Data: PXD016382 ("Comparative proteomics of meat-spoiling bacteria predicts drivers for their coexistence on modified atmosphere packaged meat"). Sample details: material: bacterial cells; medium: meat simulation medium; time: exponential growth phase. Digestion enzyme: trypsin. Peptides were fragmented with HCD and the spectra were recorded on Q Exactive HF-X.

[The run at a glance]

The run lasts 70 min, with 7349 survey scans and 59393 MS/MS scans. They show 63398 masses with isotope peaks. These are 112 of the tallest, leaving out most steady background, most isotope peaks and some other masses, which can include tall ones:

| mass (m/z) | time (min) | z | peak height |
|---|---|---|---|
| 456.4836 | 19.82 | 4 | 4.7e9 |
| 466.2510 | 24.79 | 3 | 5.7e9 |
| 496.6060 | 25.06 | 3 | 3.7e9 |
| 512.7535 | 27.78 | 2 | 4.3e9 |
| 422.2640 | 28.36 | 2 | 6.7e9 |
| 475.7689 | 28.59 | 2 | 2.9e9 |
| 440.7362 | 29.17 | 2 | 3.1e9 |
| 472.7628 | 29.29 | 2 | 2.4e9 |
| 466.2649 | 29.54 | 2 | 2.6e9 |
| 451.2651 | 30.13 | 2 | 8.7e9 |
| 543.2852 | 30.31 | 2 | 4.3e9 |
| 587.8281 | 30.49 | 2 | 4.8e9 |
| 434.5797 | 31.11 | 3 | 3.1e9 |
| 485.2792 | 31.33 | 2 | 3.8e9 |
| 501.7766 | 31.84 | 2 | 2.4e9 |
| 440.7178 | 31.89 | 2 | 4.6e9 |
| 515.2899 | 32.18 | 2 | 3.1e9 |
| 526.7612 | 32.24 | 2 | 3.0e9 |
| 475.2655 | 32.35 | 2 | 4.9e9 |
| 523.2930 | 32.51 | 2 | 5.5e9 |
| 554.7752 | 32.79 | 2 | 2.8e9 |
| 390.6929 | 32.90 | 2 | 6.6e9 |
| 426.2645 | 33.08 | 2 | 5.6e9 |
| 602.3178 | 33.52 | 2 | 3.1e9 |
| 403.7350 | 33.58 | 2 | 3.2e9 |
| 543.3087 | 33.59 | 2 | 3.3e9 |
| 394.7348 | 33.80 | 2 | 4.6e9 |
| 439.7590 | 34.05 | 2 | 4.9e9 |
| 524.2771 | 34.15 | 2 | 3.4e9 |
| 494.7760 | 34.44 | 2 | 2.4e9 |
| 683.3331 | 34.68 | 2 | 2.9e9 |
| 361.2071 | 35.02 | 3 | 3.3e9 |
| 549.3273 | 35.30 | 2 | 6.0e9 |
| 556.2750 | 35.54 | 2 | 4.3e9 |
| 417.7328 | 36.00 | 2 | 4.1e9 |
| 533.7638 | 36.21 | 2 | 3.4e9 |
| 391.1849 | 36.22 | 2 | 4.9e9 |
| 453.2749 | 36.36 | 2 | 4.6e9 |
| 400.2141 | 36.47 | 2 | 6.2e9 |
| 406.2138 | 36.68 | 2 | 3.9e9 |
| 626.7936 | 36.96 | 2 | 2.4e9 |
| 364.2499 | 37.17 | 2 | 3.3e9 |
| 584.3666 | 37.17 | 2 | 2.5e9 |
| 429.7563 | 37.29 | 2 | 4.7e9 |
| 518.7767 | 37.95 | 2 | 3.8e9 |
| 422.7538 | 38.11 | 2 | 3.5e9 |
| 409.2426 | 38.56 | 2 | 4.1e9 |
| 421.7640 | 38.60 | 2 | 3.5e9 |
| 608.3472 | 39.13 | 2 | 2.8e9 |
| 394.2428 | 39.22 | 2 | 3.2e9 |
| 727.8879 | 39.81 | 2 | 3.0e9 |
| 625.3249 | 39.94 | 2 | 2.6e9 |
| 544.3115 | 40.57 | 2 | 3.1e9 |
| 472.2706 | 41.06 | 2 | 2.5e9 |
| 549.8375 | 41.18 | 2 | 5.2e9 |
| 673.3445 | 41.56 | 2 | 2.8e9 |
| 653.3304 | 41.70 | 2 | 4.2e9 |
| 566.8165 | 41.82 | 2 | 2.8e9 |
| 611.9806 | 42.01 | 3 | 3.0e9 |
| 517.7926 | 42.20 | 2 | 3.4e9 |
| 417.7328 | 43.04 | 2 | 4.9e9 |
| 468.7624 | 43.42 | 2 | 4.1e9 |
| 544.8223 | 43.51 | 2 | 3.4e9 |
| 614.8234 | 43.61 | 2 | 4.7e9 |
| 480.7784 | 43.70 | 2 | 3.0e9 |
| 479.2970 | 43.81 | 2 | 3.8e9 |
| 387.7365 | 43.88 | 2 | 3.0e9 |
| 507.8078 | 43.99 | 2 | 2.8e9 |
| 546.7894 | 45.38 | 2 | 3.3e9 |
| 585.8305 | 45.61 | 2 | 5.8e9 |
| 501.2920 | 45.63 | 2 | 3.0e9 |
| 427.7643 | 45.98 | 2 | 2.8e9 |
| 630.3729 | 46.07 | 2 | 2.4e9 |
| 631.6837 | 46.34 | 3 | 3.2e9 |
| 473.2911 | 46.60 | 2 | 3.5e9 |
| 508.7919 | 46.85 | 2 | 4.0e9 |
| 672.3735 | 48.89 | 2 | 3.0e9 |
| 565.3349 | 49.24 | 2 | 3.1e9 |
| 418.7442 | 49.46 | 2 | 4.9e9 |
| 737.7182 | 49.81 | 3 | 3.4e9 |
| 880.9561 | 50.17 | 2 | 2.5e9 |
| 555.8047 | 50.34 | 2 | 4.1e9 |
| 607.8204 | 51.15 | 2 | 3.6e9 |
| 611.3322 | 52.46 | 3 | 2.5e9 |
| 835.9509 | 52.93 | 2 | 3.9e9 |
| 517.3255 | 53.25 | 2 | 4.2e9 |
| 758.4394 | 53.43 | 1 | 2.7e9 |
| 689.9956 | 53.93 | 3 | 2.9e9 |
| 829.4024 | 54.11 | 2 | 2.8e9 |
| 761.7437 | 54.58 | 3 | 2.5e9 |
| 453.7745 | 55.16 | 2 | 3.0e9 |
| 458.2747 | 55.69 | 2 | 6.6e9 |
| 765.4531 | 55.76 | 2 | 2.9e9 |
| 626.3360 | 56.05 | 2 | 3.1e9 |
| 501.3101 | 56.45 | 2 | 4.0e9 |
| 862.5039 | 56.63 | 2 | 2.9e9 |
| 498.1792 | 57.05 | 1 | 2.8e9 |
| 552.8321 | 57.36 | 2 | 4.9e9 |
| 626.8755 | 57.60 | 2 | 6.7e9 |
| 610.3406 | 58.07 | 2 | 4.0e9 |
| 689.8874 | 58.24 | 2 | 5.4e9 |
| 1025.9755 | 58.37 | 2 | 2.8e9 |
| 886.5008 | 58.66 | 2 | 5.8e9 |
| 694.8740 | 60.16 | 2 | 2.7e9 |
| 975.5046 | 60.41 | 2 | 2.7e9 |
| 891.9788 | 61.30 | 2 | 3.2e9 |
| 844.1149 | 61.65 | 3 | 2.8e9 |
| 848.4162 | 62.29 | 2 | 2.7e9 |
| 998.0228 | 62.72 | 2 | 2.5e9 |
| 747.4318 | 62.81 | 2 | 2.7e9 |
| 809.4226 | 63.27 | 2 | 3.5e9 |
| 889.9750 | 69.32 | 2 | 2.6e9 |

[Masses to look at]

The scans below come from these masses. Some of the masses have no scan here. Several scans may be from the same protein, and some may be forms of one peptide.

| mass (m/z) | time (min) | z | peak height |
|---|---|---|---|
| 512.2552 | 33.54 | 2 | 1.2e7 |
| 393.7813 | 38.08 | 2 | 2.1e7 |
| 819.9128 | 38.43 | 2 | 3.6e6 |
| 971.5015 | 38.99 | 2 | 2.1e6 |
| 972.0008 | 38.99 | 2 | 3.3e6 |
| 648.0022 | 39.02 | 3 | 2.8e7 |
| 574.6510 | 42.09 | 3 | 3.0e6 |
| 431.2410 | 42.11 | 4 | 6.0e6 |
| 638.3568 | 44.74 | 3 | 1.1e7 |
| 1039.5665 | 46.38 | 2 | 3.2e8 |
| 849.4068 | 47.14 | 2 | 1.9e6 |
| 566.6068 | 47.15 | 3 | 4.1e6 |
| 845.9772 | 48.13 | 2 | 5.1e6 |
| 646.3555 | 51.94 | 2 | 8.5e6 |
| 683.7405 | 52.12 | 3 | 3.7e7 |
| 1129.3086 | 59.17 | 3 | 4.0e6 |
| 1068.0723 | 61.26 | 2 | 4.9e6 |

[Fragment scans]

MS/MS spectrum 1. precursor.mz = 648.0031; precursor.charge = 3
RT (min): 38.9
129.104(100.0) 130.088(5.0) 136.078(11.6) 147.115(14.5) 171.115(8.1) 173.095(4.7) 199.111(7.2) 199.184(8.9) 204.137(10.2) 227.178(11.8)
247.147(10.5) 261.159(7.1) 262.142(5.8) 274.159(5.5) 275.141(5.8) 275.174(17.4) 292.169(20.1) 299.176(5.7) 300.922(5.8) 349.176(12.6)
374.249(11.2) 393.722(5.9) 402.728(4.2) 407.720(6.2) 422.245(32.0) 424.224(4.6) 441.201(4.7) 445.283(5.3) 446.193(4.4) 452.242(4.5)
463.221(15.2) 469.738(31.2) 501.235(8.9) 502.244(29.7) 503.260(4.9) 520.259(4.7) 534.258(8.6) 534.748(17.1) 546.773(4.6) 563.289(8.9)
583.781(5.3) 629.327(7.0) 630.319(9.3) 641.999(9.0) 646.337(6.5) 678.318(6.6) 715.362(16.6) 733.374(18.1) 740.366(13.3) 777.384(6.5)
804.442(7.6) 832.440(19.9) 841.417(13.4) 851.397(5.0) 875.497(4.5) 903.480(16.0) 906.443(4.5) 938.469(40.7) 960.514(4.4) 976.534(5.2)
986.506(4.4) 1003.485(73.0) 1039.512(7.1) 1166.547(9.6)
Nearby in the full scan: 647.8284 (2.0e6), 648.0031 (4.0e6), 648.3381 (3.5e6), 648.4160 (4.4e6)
Best hit: FRGDGISVATPTGSTAYNK
Posterior probability: 99%
Could also be: nothing close
Peaks accounted for:
129.10: y1-H2O
130.09: y1-NH3
136.08: immonium Y
147.12: y1
261.16: y2
407.72: b8-H2O^2+
424.22: y3
452.24: b9^2+
469.74: y9^2+
520.26: y10^2+
546.77: y11-H2O^2+
642.00: precursor-H2O^3+
646.34: b6
715.36: b7-H2O
733.37: b7
740.37: y7
804.44: a8
832.44: b8
841.42: y8
903.48: b9
938.47: y9
1039.51: y10
Apparently also in the isolation window: KYPEVDWTEK, 2+, precursor 647.83. Ions: b2 292.17, y4 563.29, y5 678.32, y6 777.38, y8 1003.49, y9 1166.55

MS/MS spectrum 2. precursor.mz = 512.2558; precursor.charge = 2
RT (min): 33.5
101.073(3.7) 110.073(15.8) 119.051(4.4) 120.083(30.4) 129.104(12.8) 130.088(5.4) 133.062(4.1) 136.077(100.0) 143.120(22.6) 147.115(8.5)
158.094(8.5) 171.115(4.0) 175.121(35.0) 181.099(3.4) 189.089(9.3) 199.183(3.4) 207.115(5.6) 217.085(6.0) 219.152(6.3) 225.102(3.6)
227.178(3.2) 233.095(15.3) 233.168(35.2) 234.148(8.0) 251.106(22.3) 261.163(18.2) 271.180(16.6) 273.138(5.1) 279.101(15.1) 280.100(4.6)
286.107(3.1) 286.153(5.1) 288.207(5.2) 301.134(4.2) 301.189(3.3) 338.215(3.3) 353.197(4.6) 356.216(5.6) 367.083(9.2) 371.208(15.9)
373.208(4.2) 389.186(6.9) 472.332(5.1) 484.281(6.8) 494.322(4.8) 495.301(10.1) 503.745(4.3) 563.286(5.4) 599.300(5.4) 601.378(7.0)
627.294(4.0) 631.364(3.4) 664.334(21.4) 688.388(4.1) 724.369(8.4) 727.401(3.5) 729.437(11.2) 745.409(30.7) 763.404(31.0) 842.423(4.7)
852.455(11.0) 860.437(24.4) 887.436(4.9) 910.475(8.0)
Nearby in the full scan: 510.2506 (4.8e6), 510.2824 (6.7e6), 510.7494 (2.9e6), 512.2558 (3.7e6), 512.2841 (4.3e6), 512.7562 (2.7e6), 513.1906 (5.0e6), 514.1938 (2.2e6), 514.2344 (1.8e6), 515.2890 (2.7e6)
Best hit: YDGGFLHSK
Posterior probability: 99%
Could also be: nothing close
Peaks accounted for:
110.07: immonium H
120.08: immonium F
129.10: y1-H2O
130.09: y1-NH3
136.08: immonium Y
147.12: y1
225.10: internal-HS
233.17: internal-FL-CO
234.15: y2
251.11: a2
261.16: internal-FL
279.10: b2
353.20: y3-H2O
371.21: y3
373.21: y7^2+
503.75: precursor-NH3^2+
631.36: y5
688.39: y6
727.40: y7-H2O
745.41: y7
842.42: y8-H2O
860.44: y8

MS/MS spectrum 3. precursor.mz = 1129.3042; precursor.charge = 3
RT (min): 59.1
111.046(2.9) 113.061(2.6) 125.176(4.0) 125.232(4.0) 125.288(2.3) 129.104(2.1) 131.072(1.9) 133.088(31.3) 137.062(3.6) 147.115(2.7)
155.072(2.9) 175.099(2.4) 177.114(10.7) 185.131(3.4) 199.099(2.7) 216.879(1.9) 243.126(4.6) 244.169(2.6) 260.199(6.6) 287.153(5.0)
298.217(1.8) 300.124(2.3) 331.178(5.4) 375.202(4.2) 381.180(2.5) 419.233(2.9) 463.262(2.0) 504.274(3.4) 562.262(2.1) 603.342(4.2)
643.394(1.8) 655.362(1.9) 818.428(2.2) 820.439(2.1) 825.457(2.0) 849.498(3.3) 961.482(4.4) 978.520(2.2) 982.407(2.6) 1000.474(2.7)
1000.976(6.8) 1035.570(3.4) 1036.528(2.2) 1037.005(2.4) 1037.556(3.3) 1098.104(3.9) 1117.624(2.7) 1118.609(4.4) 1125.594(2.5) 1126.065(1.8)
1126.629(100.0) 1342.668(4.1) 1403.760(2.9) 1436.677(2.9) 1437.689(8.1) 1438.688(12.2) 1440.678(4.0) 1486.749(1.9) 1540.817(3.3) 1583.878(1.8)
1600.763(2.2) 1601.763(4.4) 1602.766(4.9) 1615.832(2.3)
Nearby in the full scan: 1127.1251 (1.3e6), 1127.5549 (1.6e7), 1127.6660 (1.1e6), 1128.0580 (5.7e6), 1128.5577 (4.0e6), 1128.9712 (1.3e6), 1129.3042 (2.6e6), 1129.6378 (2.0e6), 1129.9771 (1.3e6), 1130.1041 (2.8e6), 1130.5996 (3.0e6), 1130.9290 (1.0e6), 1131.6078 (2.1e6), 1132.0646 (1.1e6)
Best hit: no peptide assigned

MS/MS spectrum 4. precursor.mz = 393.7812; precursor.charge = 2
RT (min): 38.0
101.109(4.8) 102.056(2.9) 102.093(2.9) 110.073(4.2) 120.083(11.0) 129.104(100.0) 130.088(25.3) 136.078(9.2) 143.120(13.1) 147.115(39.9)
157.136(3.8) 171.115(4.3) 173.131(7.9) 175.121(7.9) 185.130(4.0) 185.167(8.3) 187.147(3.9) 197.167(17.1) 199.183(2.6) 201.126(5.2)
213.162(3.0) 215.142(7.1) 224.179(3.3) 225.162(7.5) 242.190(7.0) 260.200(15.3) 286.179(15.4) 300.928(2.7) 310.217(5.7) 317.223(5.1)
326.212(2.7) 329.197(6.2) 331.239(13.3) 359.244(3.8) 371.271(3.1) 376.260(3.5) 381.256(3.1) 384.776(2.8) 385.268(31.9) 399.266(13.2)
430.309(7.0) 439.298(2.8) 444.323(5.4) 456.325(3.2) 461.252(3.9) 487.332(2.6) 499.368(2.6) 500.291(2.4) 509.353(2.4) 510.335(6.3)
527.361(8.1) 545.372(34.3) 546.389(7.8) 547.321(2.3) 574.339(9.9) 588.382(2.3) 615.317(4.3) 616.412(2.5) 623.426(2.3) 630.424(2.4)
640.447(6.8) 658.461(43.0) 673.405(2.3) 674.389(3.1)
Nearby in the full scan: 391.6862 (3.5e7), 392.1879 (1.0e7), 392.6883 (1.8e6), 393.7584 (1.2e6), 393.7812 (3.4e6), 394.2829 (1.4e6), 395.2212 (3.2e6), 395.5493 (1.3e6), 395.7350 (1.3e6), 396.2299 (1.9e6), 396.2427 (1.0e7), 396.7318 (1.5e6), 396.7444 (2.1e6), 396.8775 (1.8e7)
Best hit: KLTLALK
Posterior probability: 98%
Could also be: nothing close
Peaks accounted for:
101.11: a1
129.10: y1-H2O
130.09: y1-NH3
147.12: y1
157.14: internal-LA-CO
185.13: internal-LA
187.15: internal-LT-CO
215.14: internal-LT
224.18: b2-H2O
225.16: b2-NH3
242.19: b2
260.20: y2
286.18: internal-TLA
326.21: b3-NH3
331.24: y3
384.78: precursor-H2O^2+
385.27: precursor-NH3^2+
399.27: internal-LTLA
439.30: b4-NH3
444.32: y4
456.33: b4
499.37: a5
509.35: b5-H2O
510.34: b5-NH3
527.36: b5
545.37: y5
623.43: b6-NH3
640.45: b6
658.46: y6

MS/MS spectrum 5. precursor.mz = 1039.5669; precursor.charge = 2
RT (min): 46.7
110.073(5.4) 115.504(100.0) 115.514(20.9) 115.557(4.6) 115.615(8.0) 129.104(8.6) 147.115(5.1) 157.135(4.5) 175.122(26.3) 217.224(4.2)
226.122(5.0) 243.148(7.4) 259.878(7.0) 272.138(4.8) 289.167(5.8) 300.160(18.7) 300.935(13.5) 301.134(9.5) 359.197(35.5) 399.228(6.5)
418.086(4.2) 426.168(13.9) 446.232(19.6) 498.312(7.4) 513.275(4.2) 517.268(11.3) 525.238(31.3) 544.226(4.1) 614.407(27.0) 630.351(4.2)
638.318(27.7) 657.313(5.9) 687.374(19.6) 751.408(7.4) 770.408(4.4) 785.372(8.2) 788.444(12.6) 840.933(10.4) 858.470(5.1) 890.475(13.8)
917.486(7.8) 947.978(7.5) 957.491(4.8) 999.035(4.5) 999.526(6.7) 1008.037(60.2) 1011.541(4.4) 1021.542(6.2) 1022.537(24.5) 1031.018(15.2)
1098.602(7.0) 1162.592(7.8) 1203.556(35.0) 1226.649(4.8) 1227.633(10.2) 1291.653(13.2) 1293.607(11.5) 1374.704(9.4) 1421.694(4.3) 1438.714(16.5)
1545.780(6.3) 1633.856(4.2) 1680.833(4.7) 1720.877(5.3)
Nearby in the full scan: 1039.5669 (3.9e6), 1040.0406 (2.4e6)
Best hit: no peptide assigned

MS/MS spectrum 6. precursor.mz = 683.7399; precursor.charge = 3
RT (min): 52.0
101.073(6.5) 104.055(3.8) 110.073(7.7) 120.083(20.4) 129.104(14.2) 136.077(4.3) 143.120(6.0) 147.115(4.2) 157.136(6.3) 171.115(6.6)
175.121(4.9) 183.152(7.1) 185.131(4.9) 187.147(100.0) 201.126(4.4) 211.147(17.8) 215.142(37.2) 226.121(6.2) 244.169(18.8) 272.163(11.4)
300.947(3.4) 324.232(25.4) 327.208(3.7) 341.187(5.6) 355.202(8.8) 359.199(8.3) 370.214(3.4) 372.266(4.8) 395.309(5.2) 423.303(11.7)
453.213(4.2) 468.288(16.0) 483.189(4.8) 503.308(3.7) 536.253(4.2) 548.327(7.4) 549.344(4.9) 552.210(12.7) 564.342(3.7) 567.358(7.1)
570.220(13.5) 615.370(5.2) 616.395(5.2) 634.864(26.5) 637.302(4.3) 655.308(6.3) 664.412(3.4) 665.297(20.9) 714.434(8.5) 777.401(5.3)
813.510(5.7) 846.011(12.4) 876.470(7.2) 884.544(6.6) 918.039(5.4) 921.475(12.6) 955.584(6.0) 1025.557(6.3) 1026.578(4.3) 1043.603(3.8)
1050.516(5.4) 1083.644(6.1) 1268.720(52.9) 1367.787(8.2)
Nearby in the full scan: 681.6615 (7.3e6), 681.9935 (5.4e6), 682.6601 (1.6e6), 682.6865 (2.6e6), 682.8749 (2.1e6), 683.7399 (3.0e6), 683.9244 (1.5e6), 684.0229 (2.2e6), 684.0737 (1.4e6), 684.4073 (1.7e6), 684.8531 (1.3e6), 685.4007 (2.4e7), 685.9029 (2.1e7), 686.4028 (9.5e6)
Best hit: TLGSPLIVPQGQEIIMKPK
Posterior probability: 99%
Could also be: nothing close
Peaks accounted for:
101.07: immonium Q
104.06: immonium M
129.10: y1-H2O
143.12: internal-LG-CO
147.12: y1
171.12: internal-LG
183.15: internal-PL-CO
187.15: a2
211.15: internal-PL
215.14: b2
226.12: internal-PQ
244.17: y2
272.16: b3
324.23: internal-PLI
341.19: b4-H2O
355.20: internal-LGSP
359.20: b4
372.27: y3
423.30: internal-PLIV
503.31: y4
616.40: y5
634.86: y11^2+
664.41: b7-H2O
846.01: y15^2+
918.04: y17^2+
1026.58: y9-NH3
1043.60: y9
1268.72: y11
1367.79: y12

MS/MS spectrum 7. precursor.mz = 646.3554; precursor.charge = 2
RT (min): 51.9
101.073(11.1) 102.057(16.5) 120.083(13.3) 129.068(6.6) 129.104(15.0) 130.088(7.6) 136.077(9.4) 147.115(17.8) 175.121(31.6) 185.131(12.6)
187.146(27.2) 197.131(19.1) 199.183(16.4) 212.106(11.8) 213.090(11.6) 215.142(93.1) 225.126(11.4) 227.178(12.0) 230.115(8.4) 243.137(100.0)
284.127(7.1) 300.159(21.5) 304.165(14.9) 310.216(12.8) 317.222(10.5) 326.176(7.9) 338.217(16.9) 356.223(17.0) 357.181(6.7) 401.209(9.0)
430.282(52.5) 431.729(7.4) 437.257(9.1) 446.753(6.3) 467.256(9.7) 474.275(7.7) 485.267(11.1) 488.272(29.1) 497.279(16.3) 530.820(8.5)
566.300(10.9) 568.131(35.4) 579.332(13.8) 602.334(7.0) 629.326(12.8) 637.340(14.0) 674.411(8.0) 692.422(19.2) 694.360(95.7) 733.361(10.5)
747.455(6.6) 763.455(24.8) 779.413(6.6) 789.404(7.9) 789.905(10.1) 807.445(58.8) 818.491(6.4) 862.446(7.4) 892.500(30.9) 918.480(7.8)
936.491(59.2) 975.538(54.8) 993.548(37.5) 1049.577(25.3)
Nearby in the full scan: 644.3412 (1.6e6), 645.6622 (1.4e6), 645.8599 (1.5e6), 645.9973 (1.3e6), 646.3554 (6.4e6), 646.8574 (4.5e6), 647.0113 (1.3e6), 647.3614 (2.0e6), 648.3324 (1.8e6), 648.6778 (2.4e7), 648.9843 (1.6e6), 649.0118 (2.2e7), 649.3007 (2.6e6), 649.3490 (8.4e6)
Best hit: ELIELGAEVYR
Posterior probability: 99%
Could also be: nothing close
Peaks accounted for:
101.07: internal-GA-CO
102.06: a1
129.07: internal-GA
136.08: immonium Y
175.12: y1
199.18: internal-LI-CO
215.14: a2
225.13: b2-H2O
227.18: internal-LI
243.14: b2
300.16: internal-ELG
356.22: b3
357.18: internal-GAEV
437.26: y3
467.26: b4-H2O
485.27: b4
566.30: y4
637.34: y5
694.36: y6
807.45: y7
918.48: y8-H2O
936.49: y8
1049.58: y9

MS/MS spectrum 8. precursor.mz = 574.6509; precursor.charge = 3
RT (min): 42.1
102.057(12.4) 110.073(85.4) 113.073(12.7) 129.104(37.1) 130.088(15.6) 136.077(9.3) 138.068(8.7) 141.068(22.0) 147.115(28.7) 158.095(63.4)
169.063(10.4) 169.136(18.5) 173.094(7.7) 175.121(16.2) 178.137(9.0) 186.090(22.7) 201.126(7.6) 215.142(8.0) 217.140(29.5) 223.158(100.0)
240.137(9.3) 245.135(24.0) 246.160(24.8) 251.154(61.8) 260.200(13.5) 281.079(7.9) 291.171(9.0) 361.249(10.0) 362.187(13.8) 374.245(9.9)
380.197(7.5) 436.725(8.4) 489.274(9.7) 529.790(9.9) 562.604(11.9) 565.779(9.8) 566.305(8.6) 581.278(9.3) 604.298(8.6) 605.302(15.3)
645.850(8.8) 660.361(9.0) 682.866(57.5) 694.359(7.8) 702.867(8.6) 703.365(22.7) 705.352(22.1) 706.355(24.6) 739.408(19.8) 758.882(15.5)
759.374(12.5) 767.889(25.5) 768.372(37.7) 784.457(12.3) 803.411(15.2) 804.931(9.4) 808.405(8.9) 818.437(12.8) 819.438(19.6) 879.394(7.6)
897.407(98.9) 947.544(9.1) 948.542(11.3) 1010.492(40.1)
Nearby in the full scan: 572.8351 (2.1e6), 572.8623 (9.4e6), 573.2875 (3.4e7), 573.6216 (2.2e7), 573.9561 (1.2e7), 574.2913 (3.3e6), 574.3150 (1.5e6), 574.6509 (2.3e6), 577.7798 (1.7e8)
Best hit: LMIPN[+0.9840]RPDHPIVYR
Posterior probability: 55%
Could also be: none of these (confidence 45%)
Peaks accounted for:
110.07: immonium H
136.08: immonium Y
158.10: y1-NH3
175.12: y1
217.14: a2
245.14: b2
581.28: internal-PN[+0.9840]RPD
682.87: y11^2+
739.41: y12^2+
784.46: y6
804.93: y13^2+

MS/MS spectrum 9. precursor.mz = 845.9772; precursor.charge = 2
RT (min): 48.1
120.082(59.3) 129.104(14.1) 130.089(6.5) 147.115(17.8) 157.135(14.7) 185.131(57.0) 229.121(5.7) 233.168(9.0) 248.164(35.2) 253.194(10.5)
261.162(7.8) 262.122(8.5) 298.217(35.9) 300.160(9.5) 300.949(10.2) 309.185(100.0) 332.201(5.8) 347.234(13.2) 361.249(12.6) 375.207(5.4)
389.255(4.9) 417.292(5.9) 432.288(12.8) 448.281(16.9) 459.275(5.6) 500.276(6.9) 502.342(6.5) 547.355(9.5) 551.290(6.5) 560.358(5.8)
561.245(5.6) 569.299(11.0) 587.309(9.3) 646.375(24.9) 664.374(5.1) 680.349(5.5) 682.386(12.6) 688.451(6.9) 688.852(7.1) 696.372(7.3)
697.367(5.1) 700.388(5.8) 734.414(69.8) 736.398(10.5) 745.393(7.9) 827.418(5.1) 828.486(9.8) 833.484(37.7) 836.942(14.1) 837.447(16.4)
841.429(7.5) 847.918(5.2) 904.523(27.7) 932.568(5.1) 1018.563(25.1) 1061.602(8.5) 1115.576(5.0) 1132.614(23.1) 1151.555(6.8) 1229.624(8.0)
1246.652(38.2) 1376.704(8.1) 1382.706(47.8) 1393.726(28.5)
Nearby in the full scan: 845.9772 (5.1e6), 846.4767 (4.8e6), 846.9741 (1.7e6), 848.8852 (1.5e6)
Best hit: IAIFNNNAVSSQAITK
Posterior probability: 90%
Could also be: nothing close
Peaks accounted for:
120.08: immonium F
129.10: y1-H2O
130.09: y1-NH3
147.12: y1
157.14: a2
185.13: b2
233.17: internal-IF-CO
248.16: y2
261.16: internal-IF
262.12: internal-FN
298.22: b3
332.20: internal-AIF
361.25: y3
375.21: internal-IFN
432.29: y4
688.85: y13-NH3^2+
697.37: y13^2+
734.41: y7
745.39: y14-NH3^2+
833.48: y8
841.43: b8-NH3
904.52: y9
1018.56: y10
1115.58: y11-NH3
1132.61: y11
1229.62: y12-NH3
1246.65: y12
1376.70: y13-NH3
1393.73: y13
Apparently also in the isolation window: EGLSNEEMLSVLNKK, 2+, precursor 845.95. Ions: b3 300.16, y3 389.26, y4 502.34, y8 932.57

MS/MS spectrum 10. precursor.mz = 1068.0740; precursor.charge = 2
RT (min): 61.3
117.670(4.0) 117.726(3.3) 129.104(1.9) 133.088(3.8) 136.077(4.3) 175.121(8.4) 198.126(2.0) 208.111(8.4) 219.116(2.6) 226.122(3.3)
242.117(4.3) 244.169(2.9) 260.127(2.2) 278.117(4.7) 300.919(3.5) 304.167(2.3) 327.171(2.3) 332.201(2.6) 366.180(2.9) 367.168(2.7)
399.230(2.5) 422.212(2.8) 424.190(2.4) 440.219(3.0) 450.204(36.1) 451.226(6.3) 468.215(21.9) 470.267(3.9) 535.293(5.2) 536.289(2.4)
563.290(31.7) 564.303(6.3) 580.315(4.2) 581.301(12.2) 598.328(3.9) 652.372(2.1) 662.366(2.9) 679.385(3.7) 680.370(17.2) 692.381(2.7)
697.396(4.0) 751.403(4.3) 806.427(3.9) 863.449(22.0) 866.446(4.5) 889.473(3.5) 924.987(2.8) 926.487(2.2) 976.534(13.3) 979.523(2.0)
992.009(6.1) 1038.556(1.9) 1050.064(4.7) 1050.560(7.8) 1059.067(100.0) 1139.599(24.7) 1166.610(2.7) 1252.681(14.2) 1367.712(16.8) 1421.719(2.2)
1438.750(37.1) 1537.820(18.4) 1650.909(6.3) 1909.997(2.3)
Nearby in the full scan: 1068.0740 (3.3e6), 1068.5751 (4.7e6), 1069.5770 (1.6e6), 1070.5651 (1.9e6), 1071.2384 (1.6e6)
Best hit: QPTGTLVADIYLGNQIFER
Posterior probability: 99%
Could also be: nothing close
Peaks accounted for:
136.08: immonium Y
175.12: y1
198.13: a2
208.11: b2-H2O
226.12: b2
242.12: internal-TGT-H2O
260.13: internal-TGT
304.17: y2
327.17: b3
366.18: b4-H2O
367.17: b4-NH3
399.23: internal-LVAD
468.22: b5-NH3
470.27: internal-PTGTL
580.32: b6-H2O
581.30: b6-NH3
598.33: b6
679.39: b7-H2O
680.37: b7-NH3
692.38: y5
697.40: b7
751.40: b8-NH3
806.43: y6
863.45: y7
976.53: y8
979.52: b10-NH3
1059.07: precursor-H2O^2+
1139.60: y9
1252.68: y10
1367.71: y11
1421.72: y12-NH3
1438.75: y12
1537.82: y13
1650.91: y14

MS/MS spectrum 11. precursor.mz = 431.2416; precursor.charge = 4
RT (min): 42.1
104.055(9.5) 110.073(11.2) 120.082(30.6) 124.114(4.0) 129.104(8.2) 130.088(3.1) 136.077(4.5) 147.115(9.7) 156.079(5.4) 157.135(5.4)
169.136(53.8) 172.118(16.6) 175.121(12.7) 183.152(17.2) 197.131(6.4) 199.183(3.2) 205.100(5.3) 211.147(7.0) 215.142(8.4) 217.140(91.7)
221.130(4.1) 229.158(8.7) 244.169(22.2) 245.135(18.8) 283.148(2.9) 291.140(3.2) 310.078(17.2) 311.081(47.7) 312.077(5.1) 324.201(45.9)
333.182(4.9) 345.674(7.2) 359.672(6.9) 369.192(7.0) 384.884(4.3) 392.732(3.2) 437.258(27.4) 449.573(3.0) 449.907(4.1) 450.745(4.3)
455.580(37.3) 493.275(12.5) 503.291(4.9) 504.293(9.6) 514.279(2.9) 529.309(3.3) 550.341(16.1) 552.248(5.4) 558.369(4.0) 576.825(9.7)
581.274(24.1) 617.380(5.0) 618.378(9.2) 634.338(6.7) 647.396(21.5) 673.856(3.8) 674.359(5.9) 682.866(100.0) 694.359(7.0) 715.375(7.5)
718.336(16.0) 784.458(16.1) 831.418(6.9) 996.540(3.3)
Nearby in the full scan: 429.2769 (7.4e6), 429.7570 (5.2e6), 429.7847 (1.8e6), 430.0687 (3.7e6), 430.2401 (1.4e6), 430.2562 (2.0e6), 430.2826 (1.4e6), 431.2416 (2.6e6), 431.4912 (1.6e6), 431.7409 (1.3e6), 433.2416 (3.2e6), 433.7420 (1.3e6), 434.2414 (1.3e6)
Best hit: LMIPDRPDHPIVYR
Posterior probability: 99%
Could also be: nothing close
Peaks accounted for:
104.06: immonium M
110.07: immonium H
136.08: immonium Y
175.12: y1
183.15: internal-IP-CO
211.15: internal-IP
217.14: a2
245.14: b2
324.20: y5^2+
369.19: internal-PDR
384.88: y9^3+
392.73: y6^2+
437.26: y3
455.58: y11^3+
493.28: y12^3+
550.34: y4
576.83: y9^2+
581.27: internal-PDRPD
634.34: y10^2+
647.40: y5
673.86: y11-H2O^2+
674.36: y11-NH3^2+
682.87: y11^2+
718.34: internal-PDRPDH
784.46: y6
996.54: y8

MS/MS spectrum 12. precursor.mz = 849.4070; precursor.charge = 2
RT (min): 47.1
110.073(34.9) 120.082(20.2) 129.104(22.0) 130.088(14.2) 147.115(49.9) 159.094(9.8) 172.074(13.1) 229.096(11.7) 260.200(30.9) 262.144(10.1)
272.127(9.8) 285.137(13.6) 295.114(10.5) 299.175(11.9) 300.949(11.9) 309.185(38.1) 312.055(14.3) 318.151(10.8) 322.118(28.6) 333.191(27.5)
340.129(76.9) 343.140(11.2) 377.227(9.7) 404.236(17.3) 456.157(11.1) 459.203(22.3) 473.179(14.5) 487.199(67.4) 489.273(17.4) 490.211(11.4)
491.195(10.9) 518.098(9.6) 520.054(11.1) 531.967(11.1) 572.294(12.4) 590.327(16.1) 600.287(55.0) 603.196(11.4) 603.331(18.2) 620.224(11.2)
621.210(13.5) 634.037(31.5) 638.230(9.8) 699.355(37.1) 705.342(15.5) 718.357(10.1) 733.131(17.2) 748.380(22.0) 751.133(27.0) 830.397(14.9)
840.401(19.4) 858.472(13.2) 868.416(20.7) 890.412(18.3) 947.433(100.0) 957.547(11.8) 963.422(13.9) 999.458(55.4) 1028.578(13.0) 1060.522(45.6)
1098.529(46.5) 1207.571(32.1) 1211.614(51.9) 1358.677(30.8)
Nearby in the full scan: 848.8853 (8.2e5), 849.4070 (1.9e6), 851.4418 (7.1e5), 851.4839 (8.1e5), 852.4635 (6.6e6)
Best hit: SDHFLVMYDQSDIK
Posterior probability: 99%
Could also be: nothing close
Peaks accounted for:
110.07: immonium H
120.08: immonium F
129.10: y1-H2O
130.09: y1-NH3
147.12: y1
260.20: y2
285.14: internal-HF
295.11: internal-MY
322.12: b3-H2O
340.13: b3
459.20: a4
487.20: b4
572.29: a5
590.33: y5
600.29: b5
699.36: b6
748.38: y12^2+
830.40: b7
840.40: precursor-H2O^2+
868.42: y7
999.46: y8
1098.53: y9
1211.61: y10
1358.68: y11
Apparently also in the isolation window: NGGNFM[+15.9949]IGGDDAQAWK, 2+, precursor 848.88. Ions: b2 172.07, b3 229.10, b4 343.14, y3 404.24, b5 490.21, y5 603.33, y6 718.36, y8 890.41, y9 947.43, y10 1060.52

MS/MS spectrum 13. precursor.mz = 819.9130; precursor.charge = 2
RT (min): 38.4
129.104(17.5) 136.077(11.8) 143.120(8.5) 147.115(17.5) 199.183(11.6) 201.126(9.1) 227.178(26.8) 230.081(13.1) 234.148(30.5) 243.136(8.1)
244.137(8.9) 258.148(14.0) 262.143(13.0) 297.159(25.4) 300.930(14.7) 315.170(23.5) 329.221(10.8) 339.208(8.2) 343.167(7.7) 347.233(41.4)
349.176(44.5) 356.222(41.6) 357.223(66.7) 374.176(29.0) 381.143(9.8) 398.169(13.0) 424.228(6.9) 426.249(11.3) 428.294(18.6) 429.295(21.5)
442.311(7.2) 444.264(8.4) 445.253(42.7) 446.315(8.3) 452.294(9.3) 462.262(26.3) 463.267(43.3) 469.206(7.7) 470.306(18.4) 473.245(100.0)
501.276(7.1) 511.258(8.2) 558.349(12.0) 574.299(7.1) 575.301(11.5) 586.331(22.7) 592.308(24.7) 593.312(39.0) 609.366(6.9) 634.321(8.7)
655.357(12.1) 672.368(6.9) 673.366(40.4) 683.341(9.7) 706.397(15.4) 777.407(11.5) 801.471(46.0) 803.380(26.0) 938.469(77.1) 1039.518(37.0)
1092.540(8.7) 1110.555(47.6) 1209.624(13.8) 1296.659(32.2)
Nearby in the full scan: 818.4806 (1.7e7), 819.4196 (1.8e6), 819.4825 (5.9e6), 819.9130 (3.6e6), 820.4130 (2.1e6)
Relative to scan 1, the neutral mass is about 303.18 Da lighter. Shared peaks include scan 1's y1, y3, y9 and y10. Moved by the same mass: scan 1's b6 to 343.17 (b4 here).
Best hit: GDGISVATPTGSTAYNK
Posterior probability: 99%
Could also be: nothing close
Peaks accounted for:
129.10: y1-H2O
136.08: immonium Y
147.12: y1
230.08: b3
258.15: internal-GIS
315.17: a4
343.17: b4
424.23: y3
511.26: b6-H2O
683.34: y6
938.47: y9
1039.52: y10
1092.54: y11-H2O
1110.56: y11
1209.62: y12
1296.66: y13

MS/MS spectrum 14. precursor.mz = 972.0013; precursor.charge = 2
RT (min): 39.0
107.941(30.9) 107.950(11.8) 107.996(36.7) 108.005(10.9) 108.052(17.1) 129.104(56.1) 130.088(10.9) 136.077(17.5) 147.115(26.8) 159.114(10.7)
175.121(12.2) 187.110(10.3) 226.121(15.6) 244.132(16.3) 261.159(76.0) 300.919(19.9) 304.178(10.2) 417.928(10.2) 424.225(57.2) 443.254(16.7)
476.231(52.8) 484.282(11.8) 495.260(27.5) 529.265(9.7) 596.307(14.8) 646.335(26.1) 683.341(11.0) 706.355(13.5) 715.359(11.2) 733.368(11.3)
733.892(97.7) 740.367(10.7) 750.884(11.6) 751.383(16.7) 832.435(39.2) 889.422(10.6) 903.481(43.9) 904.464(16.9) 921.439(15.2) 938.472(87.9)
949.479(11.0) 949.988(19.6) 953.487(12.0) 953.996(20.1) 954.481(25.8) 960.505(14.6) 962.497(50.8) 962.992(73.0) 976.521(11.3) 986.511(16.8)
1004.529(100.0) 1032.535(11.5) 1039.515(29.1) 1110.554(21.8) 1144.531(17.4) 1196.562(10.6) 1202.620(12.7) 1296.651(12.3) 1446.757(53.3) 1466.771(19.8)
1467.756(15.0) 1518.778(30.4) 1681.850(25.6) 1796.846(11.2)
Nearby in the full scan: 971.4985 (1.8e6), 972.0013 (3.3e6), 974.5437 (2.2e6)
Best hit: FRGDGISVATPTGSTAYNK picked at isotope +1
Posterior probability: 99%
Could also be: nothing close
Peaks accounted for:
129.10: y1-H2O
130.09: y1-NH3
136.08: immonium Y
147.12: y1
159.11: internal-SV-CO
187.11: internal-SV
244.13: y2-NH3
261.16: y2
304.18: b2
424.23: y3
476.23: b4
495.26: y4
596.31: y5
646.34: b6
683.34: y6
715.36: b7-H2O
733.37: b7
733.89: y15^2+
740.37: y7
750.88: b16-H2O^2+
751.38: b16-NH3^2+
832.44: b8
903.48: b9
921.44: y9-NH3
938.47: y9
962.50: precursor-H2O^2+
962.99: precursor-NH3^2+
986.51: b10-H2O
1004.53: b10
1039.52: y10
1110.55: y11
1202.62: b12
1296.65: y13
1466.77: y15
1518.78: b16
1681.85: b17

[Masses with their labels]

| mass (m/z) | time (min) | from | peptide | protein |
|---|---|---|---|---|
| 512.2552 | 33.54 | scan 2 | YDGGFLHSK | cls |
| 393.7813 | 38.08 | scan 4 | KLTLALK | nadK |
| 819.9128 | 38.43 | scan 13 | GDGISVATPTGSTAYNK | nadK |
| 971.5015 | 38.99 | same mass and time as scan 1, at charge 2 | FRGDGISVATPTGSTAYNK | nadK |
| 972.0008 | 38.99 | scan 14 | FRGDGISVATPTGSTAYNK picked at isotope +1 | nadK |
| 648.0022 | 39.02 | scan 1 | FRGDGISVATPTGSTAYNK | nadK |
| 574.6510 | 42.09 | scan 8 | LMIPN[+0.9840]RPDHPIVYR (uncertain) | a variant or close relative of cls, if the peptide is right |
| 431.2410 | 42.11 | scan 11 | LMIPDRPDHPIVYR | cls |
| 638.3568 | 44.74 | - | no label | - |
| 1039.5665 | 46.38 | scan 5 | no label | - |
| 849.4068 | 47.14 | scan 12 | SDHFLVMYDQSDIK | nadK |
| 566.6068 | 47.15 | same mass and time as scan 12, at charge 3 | SDHFLVMYDQSDIK | nadK |
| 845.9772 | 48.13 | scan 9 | IAIFNNNAVSSQAITK | nadK |
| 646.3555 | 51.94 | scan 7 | ELIELGAEVYR | cls |
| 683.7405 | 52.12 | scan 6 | TLGSPLIVPQGQEIIMKPK | nadK |
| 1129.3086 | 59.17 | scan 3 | no label | - |
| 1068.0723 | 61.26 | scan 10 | QPTGTLVADIYLGNQIFER | nadK |

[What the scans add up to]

- Scans 1, 4, 6, 9, 10, 12, 13 and 14: 7 peptides of NAD kinase (nadK, A0A9Q3SW07). These scans cover residues 3-25, 127-164 and 193-225 of its 264 residues.
- Scans 2, 7 and 11: 3 peptides of Cardiolipin synthase (cls, A0A9Q3T003). These scans cover residues 364-377 and 385-404 of its 484 residues. Scan 8 may belong here too.